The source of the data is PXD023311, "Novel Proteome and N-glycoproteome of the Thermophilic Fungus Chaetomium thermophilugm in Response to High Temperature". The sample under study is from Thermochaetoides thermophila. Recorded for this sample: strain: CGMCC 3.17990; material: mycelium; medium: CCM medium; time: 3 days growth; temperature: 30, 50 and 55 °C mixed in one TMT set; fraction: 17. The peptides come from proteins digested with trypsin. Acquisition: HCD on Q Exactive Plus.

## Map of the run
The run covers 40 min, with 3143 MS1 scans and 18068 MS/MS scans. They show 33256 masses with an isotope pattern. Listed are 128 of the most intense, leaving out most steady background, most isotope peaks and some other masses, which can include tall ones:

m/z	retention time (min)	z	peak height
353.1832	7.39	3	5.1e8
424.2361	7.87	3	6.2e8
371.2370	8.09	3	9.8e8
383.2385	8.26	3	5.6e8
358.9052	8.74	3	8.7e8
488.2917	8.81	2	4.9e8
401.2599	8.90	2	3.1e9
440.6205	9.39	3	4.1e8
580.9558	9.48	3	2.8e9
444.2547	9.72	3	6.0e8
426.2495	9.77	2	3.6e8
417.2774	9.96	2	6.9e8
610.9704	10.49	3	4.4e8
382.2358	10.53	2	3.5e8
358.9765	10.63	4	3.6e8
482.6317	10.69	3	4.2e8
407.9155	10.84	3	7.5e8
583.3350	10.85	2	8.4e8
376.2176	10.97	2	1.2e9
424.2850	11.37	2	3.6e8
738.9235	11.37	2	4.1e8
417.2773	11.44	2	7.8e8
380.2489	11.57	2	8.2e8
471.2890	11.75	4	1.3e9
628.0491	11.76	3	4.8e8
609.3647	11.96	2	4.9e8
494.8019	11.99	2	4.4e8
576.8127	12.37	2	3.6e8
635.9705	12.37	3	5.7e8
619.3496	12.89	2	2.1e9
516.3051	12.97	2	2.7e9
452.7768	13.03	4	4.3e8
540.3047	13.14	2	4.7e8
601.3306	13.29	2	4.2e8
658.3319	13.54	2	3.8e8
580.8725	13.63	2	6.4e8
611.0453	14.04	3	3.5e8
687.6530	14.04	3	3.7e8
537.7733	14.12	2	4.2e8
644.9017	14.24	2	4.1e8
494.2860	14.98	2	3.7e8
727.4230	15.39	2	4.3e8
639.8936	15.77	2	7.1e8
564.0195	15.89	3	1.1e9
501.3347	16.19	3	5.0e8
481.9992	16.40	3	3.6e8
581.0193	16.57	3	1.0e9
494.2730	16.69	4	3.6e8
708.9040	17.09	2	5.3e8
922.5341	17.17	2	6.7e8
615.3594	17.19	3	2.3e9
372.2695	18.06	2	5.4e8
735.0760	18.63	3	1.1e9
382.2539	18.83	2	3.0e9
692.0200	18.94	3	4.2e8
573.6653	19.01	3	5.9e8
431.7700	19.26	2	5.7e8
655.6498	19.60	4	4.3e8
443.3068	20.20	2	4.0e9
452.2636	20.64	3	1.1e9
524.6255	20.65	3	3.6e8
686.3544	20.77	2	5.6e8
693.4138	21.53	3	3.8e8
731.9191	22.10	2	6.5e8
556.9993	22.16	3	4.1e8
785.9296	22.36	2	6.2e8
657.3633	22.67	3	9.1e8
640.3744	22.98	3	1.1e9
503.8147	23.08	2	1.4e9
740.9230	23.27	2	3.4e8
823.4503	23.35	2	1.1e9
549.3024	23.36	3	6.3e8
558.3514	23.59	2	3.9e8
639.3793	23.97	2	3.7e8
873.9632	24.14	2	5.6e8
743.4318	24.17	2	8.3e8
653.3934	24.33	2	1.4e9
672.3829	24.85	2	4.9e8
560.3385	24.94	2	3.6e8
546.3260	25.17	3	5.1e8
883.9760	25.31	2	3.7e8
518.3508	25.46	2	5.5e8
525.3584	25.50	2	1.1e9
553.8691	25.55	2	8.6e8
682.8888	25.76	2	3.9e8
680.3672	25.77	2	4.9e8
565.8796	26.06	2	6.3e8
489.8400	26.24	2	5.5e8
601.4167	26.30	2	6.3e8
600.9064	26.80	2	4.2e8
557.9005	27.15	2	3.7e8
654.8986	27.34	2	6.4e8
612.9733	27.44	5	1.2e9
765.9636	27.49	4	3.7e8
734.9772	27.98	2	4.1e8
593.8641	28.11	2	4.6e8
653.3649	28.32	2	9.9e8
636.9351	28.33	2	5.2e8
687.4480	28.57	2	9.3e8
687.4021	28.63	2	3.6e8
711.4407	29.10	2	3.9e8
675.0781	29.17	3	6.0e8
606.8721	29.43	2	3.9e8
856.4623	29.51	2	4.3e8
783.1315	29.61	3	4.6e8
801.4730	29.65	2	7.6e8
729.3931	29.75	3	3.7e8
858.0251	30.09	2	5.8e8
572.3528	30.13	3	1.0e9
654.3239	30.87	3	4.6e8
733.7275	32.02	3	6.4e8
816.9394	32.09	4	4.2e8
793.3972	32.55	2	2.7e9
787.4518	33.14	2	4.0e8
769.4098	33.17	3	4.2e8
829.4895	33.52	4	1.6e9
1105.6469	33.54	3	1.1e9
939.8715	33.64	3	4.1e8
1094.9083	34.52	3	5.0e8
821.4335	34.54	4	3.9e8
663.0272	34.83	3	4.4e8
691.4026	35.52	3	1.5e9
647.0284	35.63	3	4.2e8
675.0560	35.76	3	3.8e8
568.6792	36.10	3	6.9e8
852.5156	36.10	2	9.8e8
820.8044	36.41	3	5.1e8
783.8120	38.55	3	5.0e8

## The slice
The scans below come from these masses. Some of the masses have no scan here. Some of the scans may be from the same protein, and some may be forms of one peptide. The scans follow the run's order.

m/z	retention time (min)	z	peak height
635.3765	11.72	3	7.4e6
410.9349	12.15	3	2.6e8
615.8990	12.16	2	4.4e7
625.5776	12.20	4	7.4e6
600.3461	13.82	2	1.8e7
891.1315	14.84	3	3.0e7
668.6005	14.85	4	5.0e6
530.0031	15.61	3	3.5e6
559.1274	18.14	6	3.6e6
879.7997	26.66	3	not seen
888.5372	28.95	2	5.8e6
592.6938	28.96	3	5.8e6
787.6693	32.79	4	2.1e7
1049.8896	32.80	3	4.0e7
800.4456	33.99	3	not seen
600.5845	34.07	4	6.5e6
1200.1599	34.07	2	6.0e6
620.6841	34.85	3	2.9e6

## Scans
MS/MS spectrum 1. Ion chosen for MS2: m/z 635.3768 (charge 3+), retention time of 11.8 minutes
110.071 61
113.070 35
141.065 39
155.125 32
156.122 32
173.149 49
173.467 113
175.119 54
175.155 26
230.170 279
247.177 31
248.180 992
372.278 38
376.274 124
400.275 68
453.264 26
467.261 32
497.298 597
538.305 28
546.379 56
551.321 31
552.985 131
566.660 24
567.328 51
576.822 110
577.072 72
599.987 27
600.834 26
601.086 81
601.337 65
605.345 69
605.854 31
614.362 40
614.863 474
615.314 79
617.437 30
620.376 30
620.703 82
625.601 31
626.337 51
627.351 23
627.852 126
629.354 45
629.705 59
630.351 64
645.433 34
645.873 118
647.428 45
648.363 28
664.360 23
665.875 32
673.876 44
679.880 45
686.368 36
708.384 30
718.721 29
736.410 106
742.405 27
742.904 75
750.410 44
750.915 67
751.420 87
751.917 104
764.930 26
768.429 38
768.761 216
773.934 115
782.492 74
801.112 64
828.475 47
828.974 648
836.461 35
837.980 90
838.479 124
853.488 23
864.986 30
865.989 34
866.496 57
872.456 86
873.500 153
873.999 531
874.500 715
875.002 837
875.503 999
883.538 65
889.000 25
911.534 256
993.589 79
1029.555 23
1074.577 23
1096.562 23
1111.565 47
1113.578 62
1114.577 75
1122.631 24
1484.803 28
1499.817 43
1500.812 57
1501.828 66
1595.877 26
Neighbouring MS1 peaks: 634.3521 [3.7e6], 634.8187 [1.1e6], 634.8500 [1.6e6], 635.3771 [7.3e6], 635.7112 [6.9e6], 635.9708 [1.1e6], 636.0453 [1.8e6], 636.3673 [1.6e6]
What each peak is: -
Ranking: no reliable match

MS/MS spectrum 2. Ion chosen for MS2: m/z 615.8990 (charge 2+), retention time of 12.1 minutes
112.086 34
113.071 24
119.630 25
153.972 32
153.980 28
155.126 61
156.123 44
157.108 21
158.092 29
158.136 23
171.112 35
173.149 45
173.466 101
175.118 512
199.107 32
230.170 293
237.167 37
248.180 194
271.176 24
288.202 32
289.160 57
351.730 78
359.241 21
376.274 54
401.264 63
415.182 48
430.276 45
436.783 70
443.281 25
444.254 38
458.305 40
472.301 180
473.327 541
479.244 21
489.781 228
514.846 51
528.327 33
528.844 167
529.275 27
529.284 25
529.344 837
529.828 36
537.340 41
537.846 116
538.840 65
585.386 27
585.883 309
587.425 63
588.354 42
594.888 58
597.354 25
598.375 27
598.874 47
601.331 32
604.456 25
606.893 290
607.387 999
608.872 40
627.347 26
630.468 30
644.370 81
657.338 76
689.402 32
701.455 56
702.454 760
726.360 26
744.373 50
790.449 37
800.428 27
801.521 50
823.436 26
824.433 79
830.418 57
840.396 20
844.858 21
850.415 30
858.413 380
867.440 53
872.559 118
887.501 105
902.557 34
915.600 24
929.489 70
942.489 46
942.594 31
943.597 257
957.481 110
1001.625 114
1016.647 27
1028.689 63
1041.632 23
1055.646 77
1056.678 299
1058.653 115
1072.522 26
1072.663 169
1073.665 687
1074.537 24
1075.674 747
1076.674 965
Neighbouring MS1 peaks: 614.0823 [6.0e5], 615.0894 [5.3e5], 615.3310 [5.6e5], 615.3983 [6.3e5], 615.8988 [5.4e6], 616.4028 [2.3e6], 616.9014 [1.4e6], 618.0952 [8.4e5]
What each peak is:
- 175.118: y1
- 288.202: y2
- 359.241: y3
- 430.276: y4
- 529.344: y5
- 644.370: y6
- 587.425: b1
- 702.454: b2
- 801.521: b3
- 872.559: b4
- 436.783: b4 2+
- 943.597: b5
- 472.301: b5 2+
- 1056.678: b6
- 528.844: b6 2+
- 157.108: y1-H2O
- 158.092: y1-NH3
- 271.176: y2-NH3
- 627.347: y6-NH3
- 915.600: a5
- 1028.689: a6
- 606.893: prec-H2O 2+
- 607.387: prec-NH3 2+
- 112.086: Imm-R-NH3
- 230.170: cleaved tag
Ranking: {"(+229.16)-K(+229.16)DVAALR": "99%"}
Source protein: 60S ribosomal protein l9-like protein (CTHT_0009740, G0S0E5, Chaetomium thermophilum)

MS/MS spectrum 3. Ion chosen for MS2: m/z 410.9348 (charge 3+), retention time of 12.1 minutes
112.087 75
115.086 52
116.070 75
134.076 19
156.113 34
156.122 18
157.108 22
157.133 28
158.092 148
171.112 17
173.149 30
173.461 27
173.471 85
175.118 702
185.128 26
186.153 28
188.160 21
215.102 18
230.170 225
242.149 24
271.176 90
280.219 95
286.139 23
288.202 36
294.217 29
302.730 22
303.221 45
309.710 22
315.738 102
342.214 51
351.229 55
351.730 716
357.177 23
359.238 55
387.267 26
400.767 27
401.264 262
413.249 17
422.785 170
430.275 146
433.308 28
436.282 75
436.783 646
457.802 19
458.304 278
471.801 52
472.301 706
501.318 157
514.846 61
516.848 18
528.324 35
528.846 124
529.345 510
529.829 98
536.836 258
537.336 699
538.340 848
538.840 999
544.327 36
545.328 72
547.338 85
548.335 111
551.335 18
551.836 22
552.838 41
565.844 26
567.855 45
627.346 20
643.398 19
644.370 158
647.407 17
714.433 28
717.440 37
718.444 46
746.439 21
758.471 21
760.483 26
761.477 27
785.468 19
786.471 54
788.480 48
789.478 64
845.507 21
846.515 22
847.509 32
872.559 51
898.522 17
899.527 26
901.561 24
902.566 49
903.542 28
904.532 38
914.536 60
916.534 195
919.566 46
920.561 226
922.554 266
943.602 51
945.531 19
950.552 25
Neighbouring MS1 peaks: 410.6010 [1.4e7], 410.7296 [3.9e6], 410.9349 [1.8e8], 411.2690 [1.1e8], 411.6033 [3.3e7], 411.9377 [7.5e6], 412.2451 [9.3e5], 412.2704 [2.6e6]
The same neutral mass as scan 2, at another charge and at about the same time. The peaks in common include that scan's b5 2+, b6 2+, y1, y2, y3, y4, y5 and y6.
What each peak is:
- 175.118: y1
- 288.202: y2
- 359.238: y3
- 430.275: y4
- 529.345: y5
- 644.370: y6
- 294.217: b1 2+
- 351.730: b2 2+
- 401.264: b3 2+
- 872.559: b4
- 436.783: b4 2+
- 943.602: b5
- 472.301: b5 2+
- 528.846: b6 2+
- 157.108: y1-H2O
- 158.092: y1-NH3
- 271.176: y2-NH3
- 342.214: y3-NH3
- 413.249: y4-NH3
- 627.346: y6-NH3
- 242.149: VAA internal
- 286.139: DVA internal
- 357.177: DVAA internal
- 112.087: Imm-R-NH3
- 230.170: cleaved tag
Ranking: {"(+229.16)-K(+229.16)DVAALR": "99%"}
Source protein: 60S ribosomal protein l9-like protein (CTHT_0009740, G0S0E5, Chaetomium thermophilum)

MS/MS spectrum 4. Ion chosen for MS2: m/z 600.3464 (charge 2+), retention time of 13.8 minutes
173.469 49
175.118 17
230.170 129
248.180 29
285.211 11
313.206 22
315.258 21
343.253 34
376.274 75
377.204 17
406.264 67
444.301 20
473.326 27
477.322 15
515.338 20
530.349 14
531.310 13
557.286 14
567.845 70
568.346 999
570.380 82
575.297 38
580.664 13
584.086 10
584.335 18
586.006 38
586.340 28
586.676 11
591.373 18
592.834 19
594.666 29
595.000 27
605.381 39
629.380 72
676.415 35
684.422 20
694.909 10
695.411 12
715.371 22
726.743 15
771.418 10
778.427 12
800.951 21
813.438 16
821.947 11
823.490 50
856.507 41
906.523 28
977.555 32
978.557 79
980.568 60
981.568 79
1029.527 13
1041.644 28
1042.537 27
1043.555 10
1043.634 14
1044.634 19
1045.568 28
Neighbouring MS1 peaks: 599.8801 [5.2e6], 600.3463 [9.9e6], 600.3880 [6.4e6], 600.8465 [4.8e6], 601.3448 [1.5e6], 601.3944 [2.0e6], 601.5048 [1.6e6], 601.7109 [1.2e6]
What each peak is:
- 376.274: y1
- 477.322: y2
- 605.381: y4
- 676.415: y5
- 823.490: y6
- 377.204: b1
- 530.349: y3-H2O
- 531.310: b3-CH4SO
- 568.346: prec-CH4SO 2+
- 230.170: cleaved tag
Ranking: {"(+229.16)-M(+15.99)FAGATK(+229.16)": "90%"}
Source protein: Uncharacterized protein (CTHT_0041650, G0SAB2, Chaetomium thermophilum)

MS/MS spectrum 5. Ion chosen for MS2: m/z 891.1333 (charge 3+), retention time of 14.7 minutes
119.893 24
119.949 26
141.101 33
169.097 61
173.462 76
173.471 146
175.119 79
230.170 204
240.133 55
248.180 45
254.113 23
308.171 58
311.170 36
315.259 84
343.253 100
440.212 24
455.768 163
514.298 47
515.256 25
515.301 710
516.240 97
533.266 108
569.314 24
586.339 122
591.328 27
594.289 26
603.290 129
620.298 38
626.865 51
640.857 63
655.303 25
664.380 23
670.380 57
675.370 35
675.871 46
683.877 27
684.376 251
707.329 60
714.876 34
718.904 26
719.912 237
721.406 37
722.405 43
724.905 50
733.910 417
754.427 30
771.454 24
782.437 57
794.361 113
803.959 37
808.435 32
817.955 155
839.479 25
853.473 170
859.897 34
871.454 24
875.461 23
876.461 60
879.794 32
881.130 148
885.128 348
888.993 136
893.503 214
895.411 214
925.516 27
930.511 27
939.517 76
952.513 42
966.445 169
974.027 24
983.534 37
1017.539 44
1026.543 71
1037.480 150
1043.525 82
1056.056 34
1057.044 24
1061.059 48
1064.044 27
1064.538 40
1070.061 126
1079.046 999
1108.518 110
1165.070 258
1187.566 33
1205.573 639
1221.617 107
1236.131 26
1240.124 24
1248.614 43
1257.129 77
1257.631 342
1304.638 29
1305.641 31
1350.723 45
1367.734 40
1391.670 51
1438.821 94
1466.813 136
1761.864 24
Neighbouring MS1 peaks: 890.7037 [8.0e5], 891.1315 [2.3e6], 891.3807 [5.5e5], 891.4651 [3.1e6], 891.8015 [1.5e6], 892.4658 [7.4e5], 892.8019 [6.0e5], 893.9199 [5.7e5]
What each peak is:
- 175.119: y1
- 533.266: y5
- 620.298: y6
- 707.329: y7
- 794.361: y8
- 895.411: y9
- 966.445: y10
- 1037.480: y11
- 1108.518: y12
- 1205.573: y13
- 603.290: y13 2+
- 1304.638: y14
- 1391.670: y15
- 1761.864: y19
- 1043.525: y22 2+
- 1079.046: y23 2+
- 1165.070: y25 2+
- 343.253: b1
- 515.301: b3
- 586.339: b4
- 754.427: b6
- 455.768: b7 2+
- 591.328: b10 2+
- 640.857: b11 2+
- 1367.734: b12
- 684.376: b12 2+
- 1466.813: b13
- 733.910: b13 2+
- 782.437: b14 2+
- 817.955: b15 2+
- 853.473: b16 2+
- 888.993: b17 2+
- 939.517: b18 2+
- 1026.543: b20 2+
- 1070.061: b21 2+
- 515.256: y5-H2O
- 516.240: y5-NH3
- 1187.566: y13-H2O
- 594.289: y13-H2O 2+
- 893.503: b7-NH3
- 1350.723: b12-NH3
- 675.370: b12-H2O 2+
- 724.905: b13-H2O 2+
- 930.511: b18-H2O 2+
- 974.027: b19-H2O 2+
- 1017.539: b20-H2O 2+
- 1061.059: b21-H2O 2+
- 1240.124: b25-H2O 2+
- 315.259: a1
- 1438.821: a13
- 885.128: prec-H2O 3+
- 141.101: AP-CO internal
- 169.097: AP internal
- 240.133: APA internal
- 311.170: PAAA internal
- 230.170: cleaved tag
- 675.871: b12-H2O 2+ M+1
- 1305.641: y14 M+1
Ranking: {"(+229.16)-LGDAPARPSSVSVPAAATSSSPSSSR": "99%"}
Source protein: Uncharacterized protein (CTHT_0009570, G0S0C9, Chaetomium thermophilum)

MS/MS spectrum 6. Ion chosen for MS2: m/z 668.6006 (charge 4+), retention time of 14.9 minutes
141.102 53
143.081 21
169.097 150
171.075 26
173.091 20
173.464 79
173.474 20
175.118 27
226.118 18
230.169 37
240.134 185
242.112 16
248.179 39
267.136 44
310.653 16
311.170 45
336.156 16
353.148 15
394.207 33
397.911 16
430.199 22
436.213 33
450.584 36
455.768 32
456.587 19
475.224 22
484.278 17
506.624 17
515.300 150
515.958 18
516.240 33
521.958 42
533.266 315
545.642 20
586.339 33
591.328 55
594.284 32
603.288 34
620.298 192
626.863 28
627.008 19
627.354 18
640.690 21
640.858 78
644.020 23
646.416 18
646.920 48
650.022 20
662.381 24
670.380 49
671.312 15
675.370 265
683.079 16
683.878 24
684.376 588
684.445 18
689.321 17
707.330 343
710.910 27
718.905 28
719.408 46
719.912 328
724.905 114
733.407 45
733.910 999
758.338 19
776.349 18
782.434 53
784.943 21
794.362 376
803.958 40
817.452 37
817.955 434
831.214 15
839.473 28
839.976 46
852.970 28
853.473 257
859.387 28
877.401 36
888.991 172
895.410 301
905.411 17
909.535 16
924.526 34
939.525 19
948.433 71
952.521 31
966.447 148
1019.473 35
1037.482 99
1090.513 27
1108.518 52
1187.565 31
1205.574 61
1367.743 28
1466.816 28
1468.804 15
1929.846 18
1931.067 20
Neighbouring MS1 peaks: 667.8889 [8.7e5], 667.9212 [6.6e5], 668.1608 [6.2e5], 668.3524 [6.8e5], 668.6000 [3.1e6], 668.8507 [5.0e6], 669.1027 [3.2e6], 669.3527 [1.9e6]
Same neutral mass as scan 5, in a different charge state and at about the same time. The peaks in common include scan 5's y7, y8, y9, y10, y11, y12, y13 and y13 2+.
What each peak is:
- 175.118: y1
- 436.213: y4
- 533.266: y5
- 267.136: y5 2+
- 620.298: y6
- 310.653: y6 2+
- 707.330: y7
- 794.362: y8
- 895.410: y9
- 966.447: y10
- 1037.482: y11
- 1108.518: y12
- 1205.574: y13
- 603.288: y13 2+
- 515.300: b3
- 586.339: b4
- 455.768: b7 2+
- 591.328: b10 2+
- 640.858: b11 2+
- 1367.743: b12
- 684.376: b12 2+
- 1466.816: b13
- 733.910: b13 2+
- 782.434: b14 2+
- 817.955: b15 2+
- 853.473: b16 2+
- 888.991: b17 2+
- 516.240: y5-NH3
- 689.321: y7-H2O
- 776.349: y8-H2O
- 877.401: y9-H2O
- 948.433: y10-H2O
- 1019.473: y11-H2O
- 1090.513: y12-H2O
- 1187.565: y13-H2O
- 594.284: y13-H2O 2+
- 675.370: b12-H2O 2+
- 724.905: b13-H2O 2+
- 141.102: AP-CO internal
- 143.081: AA internal
- 169.097: AP internal
- 173.091: AT internal
- 240.134: APA internal
- 311.170: PAAA internal
- 230.169: cleaved tag
Ranking: {"(+229.16)-LGDAPARPSSVSVPAAATSSSPSSSR": "99%"}
Source protein: Uncharacterized protein (CTHT_0009570, G0S0C9, Chaetomium thermophilum)

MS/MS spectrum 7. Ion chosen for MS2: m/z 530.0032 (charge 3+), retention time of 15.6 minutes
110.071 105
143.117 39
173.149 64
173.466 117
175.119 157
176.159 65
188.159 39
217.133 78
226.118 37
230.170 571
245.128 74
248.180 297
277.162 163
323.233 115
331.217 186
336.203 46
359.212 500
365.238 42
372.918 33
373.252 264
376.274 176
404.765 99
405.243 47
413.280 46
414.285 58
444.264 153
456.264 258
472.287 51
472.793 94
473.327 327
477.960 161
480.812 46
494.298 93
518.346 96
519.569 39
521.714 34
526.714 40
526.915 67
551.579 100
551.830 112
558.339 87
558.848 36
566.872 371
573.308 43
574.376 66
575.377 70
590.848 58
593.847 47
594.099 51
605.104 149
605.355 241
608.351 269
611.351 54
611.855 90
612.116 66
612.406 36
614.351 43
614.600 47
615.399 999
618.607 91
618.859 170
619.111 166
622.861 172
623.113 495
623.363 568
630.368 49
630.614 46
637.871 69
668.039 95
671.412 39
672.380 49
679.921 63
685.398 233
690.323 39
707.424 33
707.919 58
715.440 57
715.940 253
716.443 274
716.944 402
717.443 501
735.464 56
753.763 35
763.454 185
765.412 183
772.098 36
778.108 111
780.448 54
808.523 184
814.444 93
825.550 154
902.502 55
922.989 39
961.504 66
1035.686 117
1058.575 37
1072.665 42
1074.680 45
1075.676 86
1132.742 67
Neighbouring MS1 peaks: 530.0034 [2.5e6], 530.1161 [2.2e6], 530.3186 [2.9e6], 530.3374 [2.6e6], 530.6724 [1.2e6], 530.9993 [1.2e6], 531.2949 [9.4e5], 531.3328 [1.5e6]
What each peak is:
- 376.274: y1
- 473.327: y2
- 825.550: y5
- 413.280: y5 2+
- 1035.686: y7
- 518.346: y7 2+
- 1132.742: y8
- 566.872: y8 2+
- 615.399: y9 2+
- 359.212: b1
- 456.264: b2
- 763.454: b5
- 558.339: b8 2+
- 612.406: y3-NH3
- 808.523: y5-NH3
- 404.765: y5-NH3 2+
- 331.217: a1
- 230.170: cleaved tag
Ranking: {"(+229.16)-EPPPIPVRPK(+229.16)": "99%"}
Source protein: Putative inositol polyphosphate protein (CTHT_0061260, G0SF95, Chaetomium thermophilum)

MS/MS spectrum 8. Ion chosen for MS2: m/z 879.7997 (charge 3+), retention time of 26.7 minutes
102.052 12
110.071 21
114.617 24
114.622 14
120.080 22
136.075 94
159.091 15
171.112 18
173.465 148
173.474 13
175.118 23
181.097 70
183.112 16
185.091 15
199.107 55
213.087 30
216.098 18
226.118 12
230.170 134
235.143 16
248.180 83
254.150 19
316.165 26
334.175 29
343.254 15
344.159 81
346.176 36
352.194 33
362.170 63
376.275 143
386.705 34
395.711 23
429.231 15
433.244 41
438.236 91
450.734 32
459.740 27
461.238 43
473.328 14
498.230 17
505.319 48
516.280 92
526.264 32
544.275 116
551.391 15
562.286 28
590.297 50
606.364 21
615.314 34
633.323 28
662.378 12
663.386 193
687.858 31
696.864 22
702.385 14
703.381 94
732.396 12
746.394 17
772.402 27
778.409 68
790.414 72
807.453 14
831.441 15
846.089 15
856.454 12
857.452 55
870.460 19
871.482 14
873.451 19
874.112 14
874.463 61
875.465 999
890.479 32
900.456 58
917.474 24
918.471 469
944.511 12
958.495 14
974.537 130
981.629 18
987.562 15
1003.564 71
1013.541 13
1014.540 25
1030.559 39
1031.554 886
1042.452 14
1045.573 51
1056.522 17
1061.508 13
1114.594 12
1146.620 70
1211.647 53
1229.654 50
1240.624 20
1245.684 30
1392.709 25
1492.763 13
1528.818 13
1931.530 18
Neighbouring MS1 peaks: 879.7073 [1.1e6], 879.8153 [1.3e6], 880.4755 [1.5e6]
What each peak is:
- 376.275: y1
- 505.319: y2
- 606.364: y3
- 663.386: y4
- 778.409: y5
- 875.465: y6
- 438.236: y6 2+
- 974.537: y7
- 1045.573: y8
- 1146.620: y9
- 1245.684: y10
- 590.297: b4
- 703.381: b5
- 790.414: b6
- 918.471: b7
- 1031.554: b8
- 1229.654: b10
- 1392.709: b11
- 857.452: y6-H2O
- 429.231: y6-H2O 2+
- 1492.763: y12-NH3
- 746.394: y12-H2O 2+
- 772.402: b6-H2O
- 900.456: b7-H2O
- 1013.541: b8-H2O
- 1211.647: b10-H2O
- 890.479: a7
- 1003.564: a8
- 171.112: AV internal
- 181.097: PT-H2O internal
- 185.091: PN(+0.98)-CO internal
- 199.107: PT internal
- 213.087: PN(+0.98) internal
- 216.098: SQ internal
- 344.159: PTY-H2O internal
- 362.170: PTY internal
- 461.238: PTYV internal
- 562.286: PTYVT internal
- 633.323: PTYVTA internal
- 136.075: Imm-Y
- 230.170: cleaved tag
Ranking: {"(+229.16)-DGTSLSQIPTYVTAVPN(+0.98)GTEK(+229.16)": "99%"}
Source protein: Phosphotransferase (CTHT_0014980, G0S1V6, Chaetomium thermophilum)

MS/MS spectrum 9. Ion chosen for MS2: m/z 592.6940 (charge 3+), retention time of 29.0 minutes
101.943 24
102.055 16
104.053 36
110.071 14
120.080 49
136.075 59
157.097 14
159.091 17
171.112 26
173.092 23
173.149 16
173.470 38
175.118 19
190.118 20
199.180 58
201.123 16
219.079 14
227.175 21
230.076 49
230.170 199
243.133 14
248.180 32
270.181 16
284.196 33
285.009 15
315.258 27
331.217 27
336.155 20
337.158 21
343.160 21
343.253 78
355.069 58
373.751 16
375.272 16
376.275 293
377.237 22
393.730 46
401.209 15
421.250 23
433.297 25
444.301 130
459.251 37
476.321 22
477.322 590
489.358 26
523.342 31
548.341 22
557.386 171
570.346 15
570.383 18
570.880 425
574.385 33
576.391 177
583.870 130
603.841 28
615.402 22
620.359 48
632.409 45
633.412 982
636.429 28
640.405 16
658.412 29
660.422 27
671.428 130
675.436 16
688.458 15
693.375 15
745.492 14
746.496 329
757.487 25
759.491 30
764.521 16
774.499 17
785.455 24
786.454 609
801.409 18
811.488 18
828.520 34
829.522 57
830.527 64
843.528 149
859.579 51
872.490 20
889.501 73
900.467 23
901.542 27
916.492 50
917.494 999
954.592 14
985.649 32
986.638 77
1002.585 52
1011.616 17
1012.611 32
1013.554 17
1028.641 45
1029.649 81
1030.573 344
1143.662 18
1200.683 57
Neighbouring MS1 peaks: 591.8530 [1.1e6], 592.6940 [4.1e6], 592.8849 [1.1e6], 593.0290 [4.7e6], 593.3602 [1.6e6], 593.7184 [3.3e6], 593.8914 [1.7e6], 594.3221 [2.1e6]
What each peak is:
- 376.275: y1
- 477.322: y2
- 576.391: y3
- 633.412: y4
- 746.496: y5
- 373.751: y5 2+
- 859.579: y6
- 331.217: b1
- 444.301: b2
- 557.386: b3
- 671.428: b4
- 786.454: b5
- 917.494: b6
- 1030.573: b7
- 1143.662: b8
- 1200.683: b9
- 615.402: y4-H2O
- 900.467: b6-NH3
- 1013.554: b7-NH3
- 889.501: a6
- 1002.585: a7
- 157.097: GV internal
- 171.112: IG internal
- 199.180: II-CO internal
- 201.123: VT internal
- 227.175: II internal
- 230.076: NN(+0.98) internal
- 270.181: IGV internal
- 284.196: IIG internal
- 343.160: INN(+0.98) internal
- 104.053: Imm-M
- 230.170: cleaved tag
Ranking: {"(+229.16)-TIINN(+0.98)MIIGVTK(+229.16)": "98%"}
Source protein: 60S ribosomal protein l9-like protein (CTHT_0009740, G0S0E5, Chaetomium thermophilum)

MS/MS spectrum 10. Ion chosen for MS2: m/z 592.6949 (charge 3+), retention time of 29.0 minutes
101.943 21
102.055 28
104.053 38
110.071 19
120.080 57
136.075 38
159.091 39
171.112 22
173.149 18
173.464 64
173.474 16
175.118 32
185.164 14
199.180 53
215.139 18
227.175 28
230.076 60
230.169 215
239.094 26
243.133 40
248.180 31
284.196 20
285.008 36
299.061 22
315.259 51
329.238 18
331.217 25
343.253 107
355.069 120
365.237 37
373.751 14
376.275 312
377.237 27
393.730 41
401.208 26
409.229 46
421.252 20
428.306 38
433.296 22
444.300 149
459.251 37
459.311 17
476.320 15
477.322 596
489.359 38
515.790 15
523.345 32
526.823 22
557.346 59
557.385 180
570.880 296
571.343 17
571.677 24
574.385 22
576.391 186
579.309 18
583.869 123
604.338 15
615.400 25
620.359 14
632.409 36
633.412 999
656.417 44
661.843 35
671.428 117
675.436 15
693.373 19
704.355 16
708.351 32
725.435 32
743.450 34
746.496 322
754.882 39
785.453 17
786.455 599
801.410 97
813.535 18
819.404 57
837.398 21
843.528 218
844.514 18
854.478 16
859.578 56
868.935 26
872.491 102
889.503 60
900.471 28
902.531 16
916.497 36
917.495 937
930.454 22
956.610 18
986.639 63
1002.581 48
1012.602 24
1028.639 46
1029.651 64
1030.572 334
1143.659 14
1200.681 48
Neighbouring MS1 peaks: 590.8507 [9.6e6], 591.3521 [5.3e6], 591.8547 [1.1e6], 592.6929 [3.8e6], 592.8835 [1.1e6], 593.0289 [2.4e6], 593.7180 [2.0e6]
The same precursor as scan 9 and at about the same time. Shared peaks include scan 9's b9, y1, y2, y3, y4, y5, y5 2+ and y6.
What each peak is:
- 376.275: y1
- 477.322: y2
- 576.391: y3
- 633.412: y4
- 746.496: y5
- 373.751: y5 2+
- 859.578: y6
- 331.217: b1
- 444.300: b2
- 557.385: b3
- 671.428: b4
- 786.455: b5
- 917.495: b6
- 1030.572: b7
- 1143.659: b8
- 1200.681: b9
- 459.311: y2-H2O
- 615.400: y4-H2O
- 365.237: y5-NH3 2+
- 900.471: b6-NH3
- 889.503: a6
- 1002.581: a7
- 171.112: IG internal
- 199.180: II-CO internal
- 227.175: II internal
- 230.076: NN(+0.98) internal
- 284.196: IIG internal
- 104.053: Imm-M
- 230.169: cleaved tag
Ranking: {"(+229.16)-TIINN(+0.98)MIIGVTK(+229.16)": "95%"}
Source protein: 60S ribosomal protein l9-like protein (CTHT_0009740, G0S0E5, Chaetomium thermophilum)

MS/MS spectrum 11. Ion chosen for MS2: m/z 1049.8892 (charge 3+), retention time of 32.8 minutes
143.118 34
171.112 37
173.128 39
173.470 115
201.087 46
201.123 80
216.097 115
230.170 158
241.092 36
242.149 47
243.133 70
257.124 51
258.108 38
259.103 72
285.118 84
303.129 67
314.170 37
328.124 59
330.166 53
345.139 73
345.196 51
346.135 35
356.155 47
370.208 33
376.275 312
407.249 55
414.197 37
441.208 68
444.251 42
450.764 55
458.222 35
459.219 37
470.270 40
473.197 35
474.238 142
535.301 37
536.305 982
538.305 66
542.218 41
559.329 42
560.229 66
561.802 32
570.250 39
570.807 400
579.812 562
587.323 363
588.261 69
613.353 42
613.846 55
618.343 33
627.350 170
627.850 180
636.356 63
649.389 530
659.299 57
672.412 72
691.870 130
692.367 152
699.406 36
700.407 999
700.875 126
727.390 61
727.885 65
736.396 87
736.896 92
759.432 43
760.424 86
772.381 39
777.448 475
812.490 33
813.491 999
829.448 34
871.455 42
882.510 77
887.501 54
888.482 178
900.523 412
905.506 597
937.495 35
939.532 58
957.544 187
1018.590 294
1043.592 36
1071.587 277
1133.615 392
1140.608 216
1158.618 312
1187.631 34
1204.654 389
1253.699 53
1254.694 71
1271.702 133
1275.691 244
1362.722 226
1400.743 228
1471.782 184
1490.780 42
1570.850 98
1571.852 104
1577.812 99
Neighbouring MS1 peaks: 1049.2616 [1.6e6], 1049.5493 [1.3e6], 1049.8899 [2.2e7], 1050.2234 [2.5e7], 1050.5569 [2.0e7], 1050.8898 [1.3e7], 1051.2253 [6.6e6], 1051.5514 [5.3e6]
What each peak is:
- 376.275: y1
- 536.305: y2
- 649.389: y3
- 777.448: y4
- 905.506: y5
- 1018.590: y6
- 1133.615: y7
- 1204.654: y8
- 1275.691: y9
- 1362.722: y10
- 1490.780: y11
- 1577.812: y12
- 345.196: b1
- 474.238: b2
- 587.323: b3
- 700.407: b4
- 813.491: b5
- 900.523: b6
- 957.544: b7
- 1071.587: b8
- 1158.618: b9
- 1271.702: b10
- 1400.743: b11
- 1471.782: b12
- 1570.850: b13
- 759.432: y4-H2O
- 760.424: y4-NH3
- 888.482: y5-NH3
- 1187.631: y8-NH3
- 882.510: b6-H2O
- 939.532: b7-H2O
- 1140.608: b9-H2O
- 1253.699: b10-H2O
- 559.329: a3
- 672.412: a4
- 1043.592: a8
- 143.118: AV-CO internal
- 171.112: AV internal
- 173.128: LS-CO internal
- 201.087: EA internal
- 201.123: LS internal
- 216.097: SQ internal
- 241.092: SGN-H2O internal
- 242.149: IQ internal
- 243.133: EL internal
- 257.124: QQ internal
- 258.108: AAD internal
- 259.103: SGN internal
- 285.118: SQS-H2O internal
- 303.129: SQS internal
- 314.170: LEA internal
- 330.166: SLE internal
- 345.139: SAAD internal
- 346.135: SGNS internal
- 370.208: IQQ internal
- 230.170: cleaved tag
- 1254.694: b10-H2O M+1
- 1571.852: b13 M+1
Ranking: {"(+229.16)-DELILSGNSLEAVSQSAADIQQIC(+57.02)K(+229.16)": "99%"}
Source protein: 60S ribosomal protein l9-like protein (CTHT_0009740, G0S0E5, Chaetomium thermophilum)

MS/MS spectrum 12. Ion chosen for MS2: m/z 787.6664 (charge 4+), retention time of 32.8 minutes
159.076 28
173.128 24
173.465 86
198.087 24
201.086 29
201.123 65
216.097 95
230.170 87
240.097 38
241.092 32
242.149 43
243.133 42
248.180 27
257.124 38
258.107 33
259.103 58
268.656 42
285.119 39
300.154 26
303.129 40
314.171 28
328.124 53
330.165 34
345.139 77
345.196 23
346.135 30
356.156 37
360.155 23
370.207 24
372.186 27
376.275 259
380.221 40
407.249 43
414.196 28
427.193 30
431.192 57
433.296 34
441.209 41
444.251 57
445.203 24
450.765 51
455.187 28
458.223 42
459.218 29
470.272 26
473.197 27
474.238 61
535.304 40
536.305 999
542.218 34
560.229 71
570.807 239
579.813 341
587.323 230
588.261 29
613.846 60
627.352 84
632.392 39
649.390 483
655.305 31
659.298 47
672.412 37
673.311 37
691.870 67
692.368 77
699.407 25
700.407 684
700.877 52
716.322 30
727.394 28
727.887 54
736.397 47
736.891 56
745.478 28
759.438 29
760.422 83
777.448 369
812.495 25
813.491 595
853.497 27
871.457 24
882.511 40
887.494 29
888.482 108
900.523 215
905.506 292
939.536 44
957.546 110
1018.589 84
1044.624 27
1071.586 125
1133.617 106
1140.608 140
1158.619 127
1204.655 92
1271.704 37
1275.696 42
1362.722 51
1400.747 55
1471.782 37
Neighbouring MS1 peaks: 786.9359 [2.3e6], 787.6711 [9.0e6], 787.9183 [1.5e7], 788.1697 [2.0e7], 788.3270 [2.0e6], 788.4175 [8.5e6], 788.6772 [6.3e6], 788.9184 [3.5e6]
Same neutral mass as scan 11, in a different charge state and at about the same time. Recurring here: that scan's y3, y4, y5, y6, y7, y8, y9 and y10.
What each peak is:
- 376.275: y1
- 536.305: y2
- 268.656: y2 2+
- 649.390: y3
- 777.448: y4
- 905.506: y5
- 1018.589: y6
- 1133.617: y7
- 1204.655: y8
- 1275.696: y9
- 1362.722: y10
- 345.196: b1
- 474.238: b2
- 587.323: b3
- 700.407: b4
- 813.491: b5
- 900.523: b6
- 957.546: b7
- 1071.586: b8
- 1158.619: b9
- 1271.704: b10
- 1400.747: b11
- 1471.782: b12
- 759.438: y4-H2O
- 760.422: y4-NH3
- 888.482: y5-NH3
- 736.891: y11-H2O 2+
- 882.511: b6-H2O
- 939.536: b7-H2O
- 1140.608: b9-H2O
- 672.412: a4
- 159.076: SA internal
- 173.128: LS-CO internal
- 198.087: SQ-H2O internal
- 201.086: EA internal
- 201.123: LS internal
- 216.097: SQ internal
- 241.092: SGN-H2O internal
- 242.149: IQ internal
- 243.133: EL internal
- 257.124: QQ internal
- 258.107: AAD internal
- 259.103: SGN internal
- 285.119: SQS-H2O internal
- 300.154: EAV internal
- 303.129: SQS internal
- 314.171: LEA internal
- 330.165: SLE internal
- 345.139: SAAD internal
- 346.135: SGNS internal
- 370.207: IQQ internal
- 372.186: LSGN internal
- 230.170: cleaved tag
Ranking: {"(+229.16)-DELILSGNSLEAVSQSAADIQQIC(+57.02)K(+229.16)": "99%"}
Source protein: 60S ribosomal protein l9-like protein (CTHT_0009740, G0S0E5, Chaetomium thermophilum)

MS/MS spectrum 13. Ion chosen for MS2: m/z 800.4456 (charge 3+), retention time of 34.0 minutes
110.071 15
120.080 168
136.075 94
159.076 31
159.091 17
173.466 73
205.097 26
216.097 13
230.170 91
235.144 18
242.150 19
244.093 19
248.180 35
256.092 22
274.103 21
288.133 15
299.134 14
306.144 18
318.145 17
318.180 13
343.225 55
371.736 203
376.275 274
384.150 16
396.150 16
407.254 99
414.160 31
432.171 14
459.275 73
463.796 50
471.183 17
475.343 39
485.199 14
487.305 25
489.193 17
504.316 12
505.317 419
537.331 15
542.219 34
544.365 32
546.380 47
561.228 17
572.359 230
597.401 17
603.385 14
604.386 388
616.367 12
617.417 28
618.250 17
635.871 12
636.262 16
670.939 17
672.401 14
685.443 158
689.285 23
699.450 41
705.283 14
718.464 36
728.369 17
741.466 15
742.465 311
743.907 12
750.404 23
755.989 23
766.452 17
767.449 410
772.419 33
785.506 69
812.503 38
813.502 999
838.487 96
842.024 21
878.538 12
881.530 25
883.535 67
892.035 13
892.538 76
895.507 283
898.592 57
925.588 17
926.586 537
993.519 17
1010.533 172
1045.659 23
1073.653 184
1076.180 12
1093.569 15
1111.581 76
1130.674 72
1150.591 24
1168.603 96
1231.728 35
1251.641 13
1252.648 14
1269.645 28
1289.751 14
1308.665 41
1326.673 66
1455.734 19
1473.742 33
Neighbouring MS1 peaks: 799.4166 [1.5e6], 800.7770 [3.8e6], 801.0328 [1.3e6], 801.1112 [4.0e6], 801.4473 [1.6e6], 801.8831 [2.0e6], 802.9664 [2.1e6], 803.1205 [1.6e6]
What each peak is:
- 376.275: y1
- 505.317: y2
- 604.386: y3
- 767.449: y4
- 838.487: y5
- 895.507: y6
- 1010.533: y7
- 1111.581: y8
- 1168.603: y9
- 1269.645: y10
- 1326.673: y11
- 1473.742: y12
- 459.275: b3
- 572.359: b4
- 685.443: b5
- 742.465: b6
- 813.502: b7
- 926.586: b8
- 1073.653: b9
- 1130.674: b10
- 1231.728: b11
- 487.305: y2-H2O
- 1093.569: y8-H2O
- 1150.591: y9-H2O
- 1251.641: y10-H2O
- 1308.665: y11-H2O
- 1455.734: y12-H2O
- 728.369: y12-H2O 2+
- 544.365: a4
- 785.506: a7
- 898.592: a8
- 1045.659: a9
- 159.076: GT internal
- 205.097: FG internal
- 216.097: GTG internal
- 242.150: GAI internal
- 244.093: N(+0.98)GA internal
- 256.092: GTN(+0.98)-H2O internal
- 274.103: GTN(+0.98) internal
- 288.133: FGT-H2O internal
- 306.144: FGT internal
- 318.180: IFG internal
- 120.080: Imm-F
- 136.075: Imm-Y
- 230.170: cleaved tag
- 1252.648: y10-H2O M+1
Ranking: {"(+229.16)-TGAILGAIFGTGTN(+0.98)GAYVEK(+229.16)": "99%"}
Source protein: Phosphotransferase (CTHT_0014980, G0S1V6, Chaetomium thermophilum)

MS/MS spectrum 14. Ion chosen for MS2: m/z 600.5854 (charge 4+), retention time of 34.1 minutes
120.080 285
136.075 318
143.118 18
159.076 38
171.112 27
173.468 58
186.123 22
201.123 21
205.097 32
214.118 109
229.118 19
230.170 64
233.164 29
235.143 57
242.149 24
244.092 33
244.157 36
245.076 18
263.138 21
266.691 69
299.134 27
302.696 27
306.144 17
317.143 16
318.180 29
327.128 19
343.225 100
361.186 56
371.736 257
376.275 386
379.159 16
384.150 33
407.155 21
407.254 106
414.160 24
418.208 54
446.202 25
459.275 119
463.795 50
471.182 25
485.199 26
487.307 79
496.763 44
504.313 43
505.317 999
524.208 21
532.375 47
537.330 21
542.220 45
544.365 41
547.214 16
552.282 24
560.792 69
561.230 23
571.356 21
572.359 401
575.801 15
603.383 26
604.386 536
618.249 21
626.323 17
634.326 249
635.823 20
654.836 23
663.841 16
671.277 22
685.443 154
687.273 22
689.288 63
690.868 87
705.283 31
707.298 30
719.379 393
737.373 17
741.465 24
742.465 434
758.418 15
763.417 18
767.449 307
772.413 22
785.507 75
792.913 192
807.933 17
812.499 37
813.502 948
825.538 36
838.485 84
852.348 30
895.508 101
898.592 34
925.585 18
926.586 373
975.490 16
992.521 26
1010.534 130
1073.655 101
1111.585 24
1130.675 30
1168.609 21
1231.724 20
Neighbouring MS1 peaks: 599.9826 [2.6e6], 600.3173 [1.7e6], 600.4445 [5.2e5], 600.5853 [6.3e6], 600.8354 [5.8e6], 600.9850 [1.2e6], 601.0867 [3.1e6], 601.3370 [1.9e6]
Same neutral mass as scan 13, at another charge and at about the same time. Shared peaks include scan 13's y2, y3, y4, y5, y6, y7, y8 and y9.
What each peak is:
- 376.275: y1
- 505.317: y2
- 604.386: y3
- 302.696: y3 2+
- 767.449: y4
- 838.485: y5
- 895.508: y6
- 1010.534: y7
- 1111.585: y8
- 1168.609: y9
- 663.841: y11 2+
- 737.373: y12 2+
- 459.275: b3
- 572.359: b4
- 685.443: b5
- 742.465: b6
- 813.502: b7
- 926.586: b8
- 1073.655: b9
- 1130.675: b10
- 1231.724: b11
- 487.307: y2-H2O
- 244.157: y2-H2O 2+
- 992.521: y7-H2O
- 496.763: y7-H2O 2+
- 575.801: y9-H2O 2+
- 626.323: y10-H2O 2+
- 654.836: y11-H2O 2+
- 544.365: a4
- 785.507: a7
- 898.592: a8
- 143.118: LG-CO internal
- 159.076: GT internal
- 171.112: LG internal
- 201.123: VE-CO internal
- 205.097: FG internal
- 229.118: VE internal
- 235.143: YV-CO internal
- 242.149: GAI internal
- 244.092: N(+0.98)GA internal
- 263.138: YV internal
- 306.144: FGT internal
- 317.143: GTGT internal
- 318.180: IFG internal
- 407.155: N(+0.98)GAY internal
- 120.080: Imm-F
- 136.075: Imm-Y
- 230.170: cleaved tag
Ranking: {"(+229.16)-TGAILGAIFGTGTN(+0.98)GAYVEK(+229.16)": "99%"}
Source protein: Phosphotransferase (CTHT_0014980, G0S1V6, Chaetomium thermophilum)

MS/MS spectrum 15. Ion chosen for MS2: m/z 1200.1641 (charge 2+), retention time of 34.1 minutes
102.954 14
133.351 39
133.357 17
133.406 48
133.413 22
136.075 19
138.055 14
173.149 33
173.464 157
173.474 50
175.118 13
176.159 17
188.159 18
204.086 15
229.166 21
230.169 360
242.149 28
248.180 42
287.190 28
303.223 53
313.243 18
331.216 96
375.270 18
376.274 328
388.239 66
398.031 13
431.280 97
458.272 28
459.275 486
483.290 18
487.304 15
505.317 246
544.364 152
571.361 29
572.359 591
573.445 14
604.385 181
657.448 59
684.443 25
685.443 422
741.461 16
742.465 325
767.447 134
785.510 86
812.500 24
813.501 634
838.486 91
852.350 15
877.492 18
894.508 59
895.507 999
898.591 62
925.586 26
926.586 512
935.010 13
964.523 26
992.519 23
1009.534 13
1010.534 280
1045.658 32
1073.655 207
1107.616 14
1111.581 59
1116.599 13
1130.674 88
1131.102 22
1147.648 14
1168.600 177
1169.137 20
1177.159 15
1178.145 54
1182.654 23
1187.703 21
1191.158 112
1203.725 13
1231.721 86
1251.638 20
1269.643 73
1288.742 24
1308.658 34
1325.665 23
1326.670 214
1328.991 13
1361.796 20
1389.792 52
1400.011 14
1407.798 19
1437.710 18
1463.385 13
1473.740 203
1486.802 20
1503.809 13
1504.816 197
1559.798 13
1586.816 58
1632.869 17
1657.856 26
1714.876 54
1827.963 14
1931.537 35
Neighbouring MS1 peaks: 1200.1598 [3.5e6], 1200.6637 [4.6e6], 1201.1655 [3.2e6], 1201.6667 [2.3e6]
Same neutral mass as scan 14, at another charge and at about the same time. Recurring here: scan 14's y2, y3, y4, y5, y6, y7, y8 and y9.
What each peak is:
- 376.274: y1
- 505.317: y2
- 604.385: y3
- 767.447: y4
- 838.486: y5
- 895.507: y6
- 1010.534: y7
- 1111.581: y8
- 1168.600: y9
- 1269.643: y10
- 1326.670: y11
- 1473.740: y12
- 1586.816: y13
- 1657.856: y14
- 1714.876: y15
- 1827.963: y16
- 331.216: b1
- 388.239: b2
- 459.275: b3
- 572.359: b4
- 685.443: b5
- 742.465: b6
- 813.501: b7
- 926.586: b8
- 1073.655: b9
- 1130.674: b10
- 1231.721: b11
- 1288.742: b12
- 1389.792: b13
- 1504.816: b14
- 1632.869: b16
- 487.304: y2-H2O
- 877.492: y6-H2O
- 992.519: y7-H2O
- 1251.638: y10-H2O
- 1308.658: y11-H2O
- 1486.802: b14-H2O
- 303.223: a1
- 431.280: a3
- 544.364: a4
- 657.448: a5
- 785.510: a7
- 898.591: a8
- 1045.658: a9
- 1203.725: a11
- 1361.796: a13
- 1191.158: prec-H2O 2+
- 242.149: GAI internal
- 136.075: Imm-Y
- 230.169: cleaved tag
Ranking: {"(+229.16)-TGAILGAIFGTGTN(+0.98)GAYVEK(+229.16)": "99%"}
Source protein: Phosphotransferase (CTHT_0014980, G0S1V6, Chaetomium thermophilum)

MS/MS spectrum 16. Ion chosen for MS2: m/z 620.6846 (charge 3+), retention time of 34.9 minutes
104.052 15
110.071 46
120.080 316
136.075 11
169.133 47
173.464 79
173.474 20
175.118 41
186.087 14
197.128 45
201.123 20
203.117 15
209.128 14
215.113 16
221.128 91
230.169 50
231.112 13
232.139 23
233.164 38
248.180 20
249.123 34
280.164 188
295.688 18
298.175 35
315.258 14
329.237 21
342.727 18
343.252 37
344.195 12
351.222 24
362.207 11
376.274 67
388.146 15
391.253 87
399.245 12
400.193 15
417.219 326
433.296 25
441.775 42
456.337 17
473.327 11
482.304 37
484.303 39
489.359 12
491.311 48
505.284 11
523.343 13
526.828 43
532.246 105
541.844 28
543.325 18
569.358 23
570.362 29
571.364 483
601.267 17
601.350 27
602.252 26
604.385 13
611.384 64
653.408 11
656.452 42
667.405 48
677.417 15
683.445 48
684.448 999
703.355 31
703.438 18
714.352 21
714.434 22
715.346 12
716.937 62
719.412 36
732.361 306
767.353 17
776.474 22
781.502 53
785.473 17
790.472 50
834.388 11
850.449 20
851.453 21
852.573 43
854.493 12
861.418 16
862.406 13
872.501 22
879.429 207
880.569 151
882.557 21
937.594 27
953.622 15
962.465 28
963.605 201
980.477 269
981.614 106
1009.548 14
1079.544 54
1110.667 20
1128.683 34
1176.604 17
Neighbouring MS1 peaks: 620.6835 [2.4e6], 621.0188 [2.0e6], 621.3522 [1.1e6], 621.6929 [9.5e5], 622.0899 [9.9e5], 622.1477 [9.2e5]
What each peak is:
- 175.118: y1
- 232.139: y2
- 417.219: y4
- 532.246: y5
- 732.361: y7
- 879.429: y8
- 980.477: y9
- 1079.544: y10
- 1176.604: y11
- 343.252: b1
- 456.337: b2
- 571.364: b3
- 684.448: b4
- 781.502: b5
- 880.569: b6
- 981.614: b7
- 1128.683: b8
- 215.113: y2-NH3
- 400.193: y4-NH3
- 601.267: y6-H2O
- 602.252: y6-NH3
- 714.352: y7-H2O
- 861.418: y8-H2O
- 862.406: y8-NH3
- 962.465: y9-H2O
- 963.605: b7-H2O
- 1110.667: b8-H2O
- 315.258: a1
- 656.452: a4
- 852.573: a6
- 953.622: a7
- 169.133: PV-CO internal
- 186.087: GQ internal
- 197.128: PV internal
- 201.123: VT internal
- 221.128: TF-CO internal
- 231.112: TF-H2O internal
- 249.123: TF internal
- 280.164: PVT-H2O internal
- 298.175: PVT internal
- 344.195: TFL-H2O internal
- 362.207: TFL internal
- 388.146: SN(+0.98)GQ internal
- 120.080: Imm-F
- 230.169: cleaved tag
Ranking: {"(+229.16)-LLDLPVTFLSN(+0.98)GQGR": "99%"}
Source protein: Putative ABC transporter protein (CTHT_0039540, G0S4B1, Chaetomium thermophilum)

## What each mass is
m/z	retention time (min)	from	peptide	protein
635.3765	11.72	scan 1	no label	-
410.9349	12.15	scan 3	(+229.16)-K(+229.16)DVAALR	60S ribosomal protein l9-like protein (G0S0E5)
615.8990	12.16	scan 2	(+229.16)-K(+229.16)DVAALR	60S ribosomal protein l9-like protein (G0S0E5)
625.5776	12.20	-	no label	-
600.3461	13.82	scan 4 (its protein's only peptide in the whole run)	(+229.16)-M(+15.99)FAGATK(+229.16)	Uncharacterized protein (G0SAB2) (rests on one peptide)
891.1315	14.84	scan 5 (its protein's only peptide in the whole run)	(+229.16)-LGDAPARPSSVSVPAAATSSSPSSSR	Uncharacterized protein (G0S0C9) (rests on one peptide)
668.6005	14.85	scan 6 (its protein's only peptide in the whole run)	(+229.16)-LGDAPARPSSVSVPAAATSSSPSSSR	Uncharacterized protein (G0S0C9) (rests on one peptide)
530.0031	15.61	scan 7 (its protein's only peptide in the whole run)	(+229.16)-EPPPIPVRPK(+229.16)	Putative inositol polyphosphate protein (G0SF95) (rests on one peptide)
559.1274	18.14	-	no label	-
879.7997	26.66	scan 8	(+229.16)-DGTSLSQIPTYVTAVPN(+0.98)GTEK(+229.16)	Phosphotransferase (G0S1V6)
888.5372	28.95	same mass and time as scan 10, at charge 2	(+229.16)-TIINN(+0.98)MIIGVTK(+229.16)	60S ribosomal protein l9-like protein (G0S0E5)
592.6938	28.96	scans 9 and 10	(+229.16)-TIINN(+0.98)MIIGVTK(+229.16)	60S ribosomal protein l9-like protein (G0S0E5)
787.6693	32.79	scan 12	(+229.16)-DELILSGNSLEAVSQSAADIQQIC(+57.02)K(+229.16)	60S ribosomal protein l9-like protein (G0S0E5)
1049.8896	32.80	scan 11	(+229.16)-DELILSGNSLEAVSQSAADIQQIC(+57.02)K(+229.16)	60S ribosomal protein l9-like protein (G0S0E5)
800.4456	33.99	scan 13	(+229.16)-TGAILGAIFGTGTN(+0.98)GAYVEK(+229.16)	Phosphotransferase (G0S1V6)
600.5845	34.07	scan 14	(+229.16)-TGAILGAIFGTGTN(+0.98)GAYVEK(+229.16)	Phosphotransferase (G0S1V6)
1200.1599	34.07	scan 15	(+229.16)-TGAILGAIFGTGTN(+0.98)GAYVEK(+229.16)	Phosphotransferase (G0S1V6)
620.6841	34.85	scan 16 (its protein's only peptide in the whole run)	(+229.16)-LLDLPVTFLSN(+0.98)GQGR	Putative ABC transporter protein (G0S4B1) (rests on one peptide)

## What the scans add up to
- Scans 2, 3, 9, 10, 11 and 12: 3 peptides of 60S ribosomal protein l9-like protein (CTHT_0009740, G0S0E5, Chaetomium thermophilum). These scans cover residues 100-106, 110-121 and 181-205 of its 229 residues.
- Scans 8, 13, 14 and 15: 2 peptides of Phosphotransferase (CTHT_0014980, G0S1V6, Chaetomium thermophilum). These scans cover residues 39-59 and 225-244 of its 547 residues.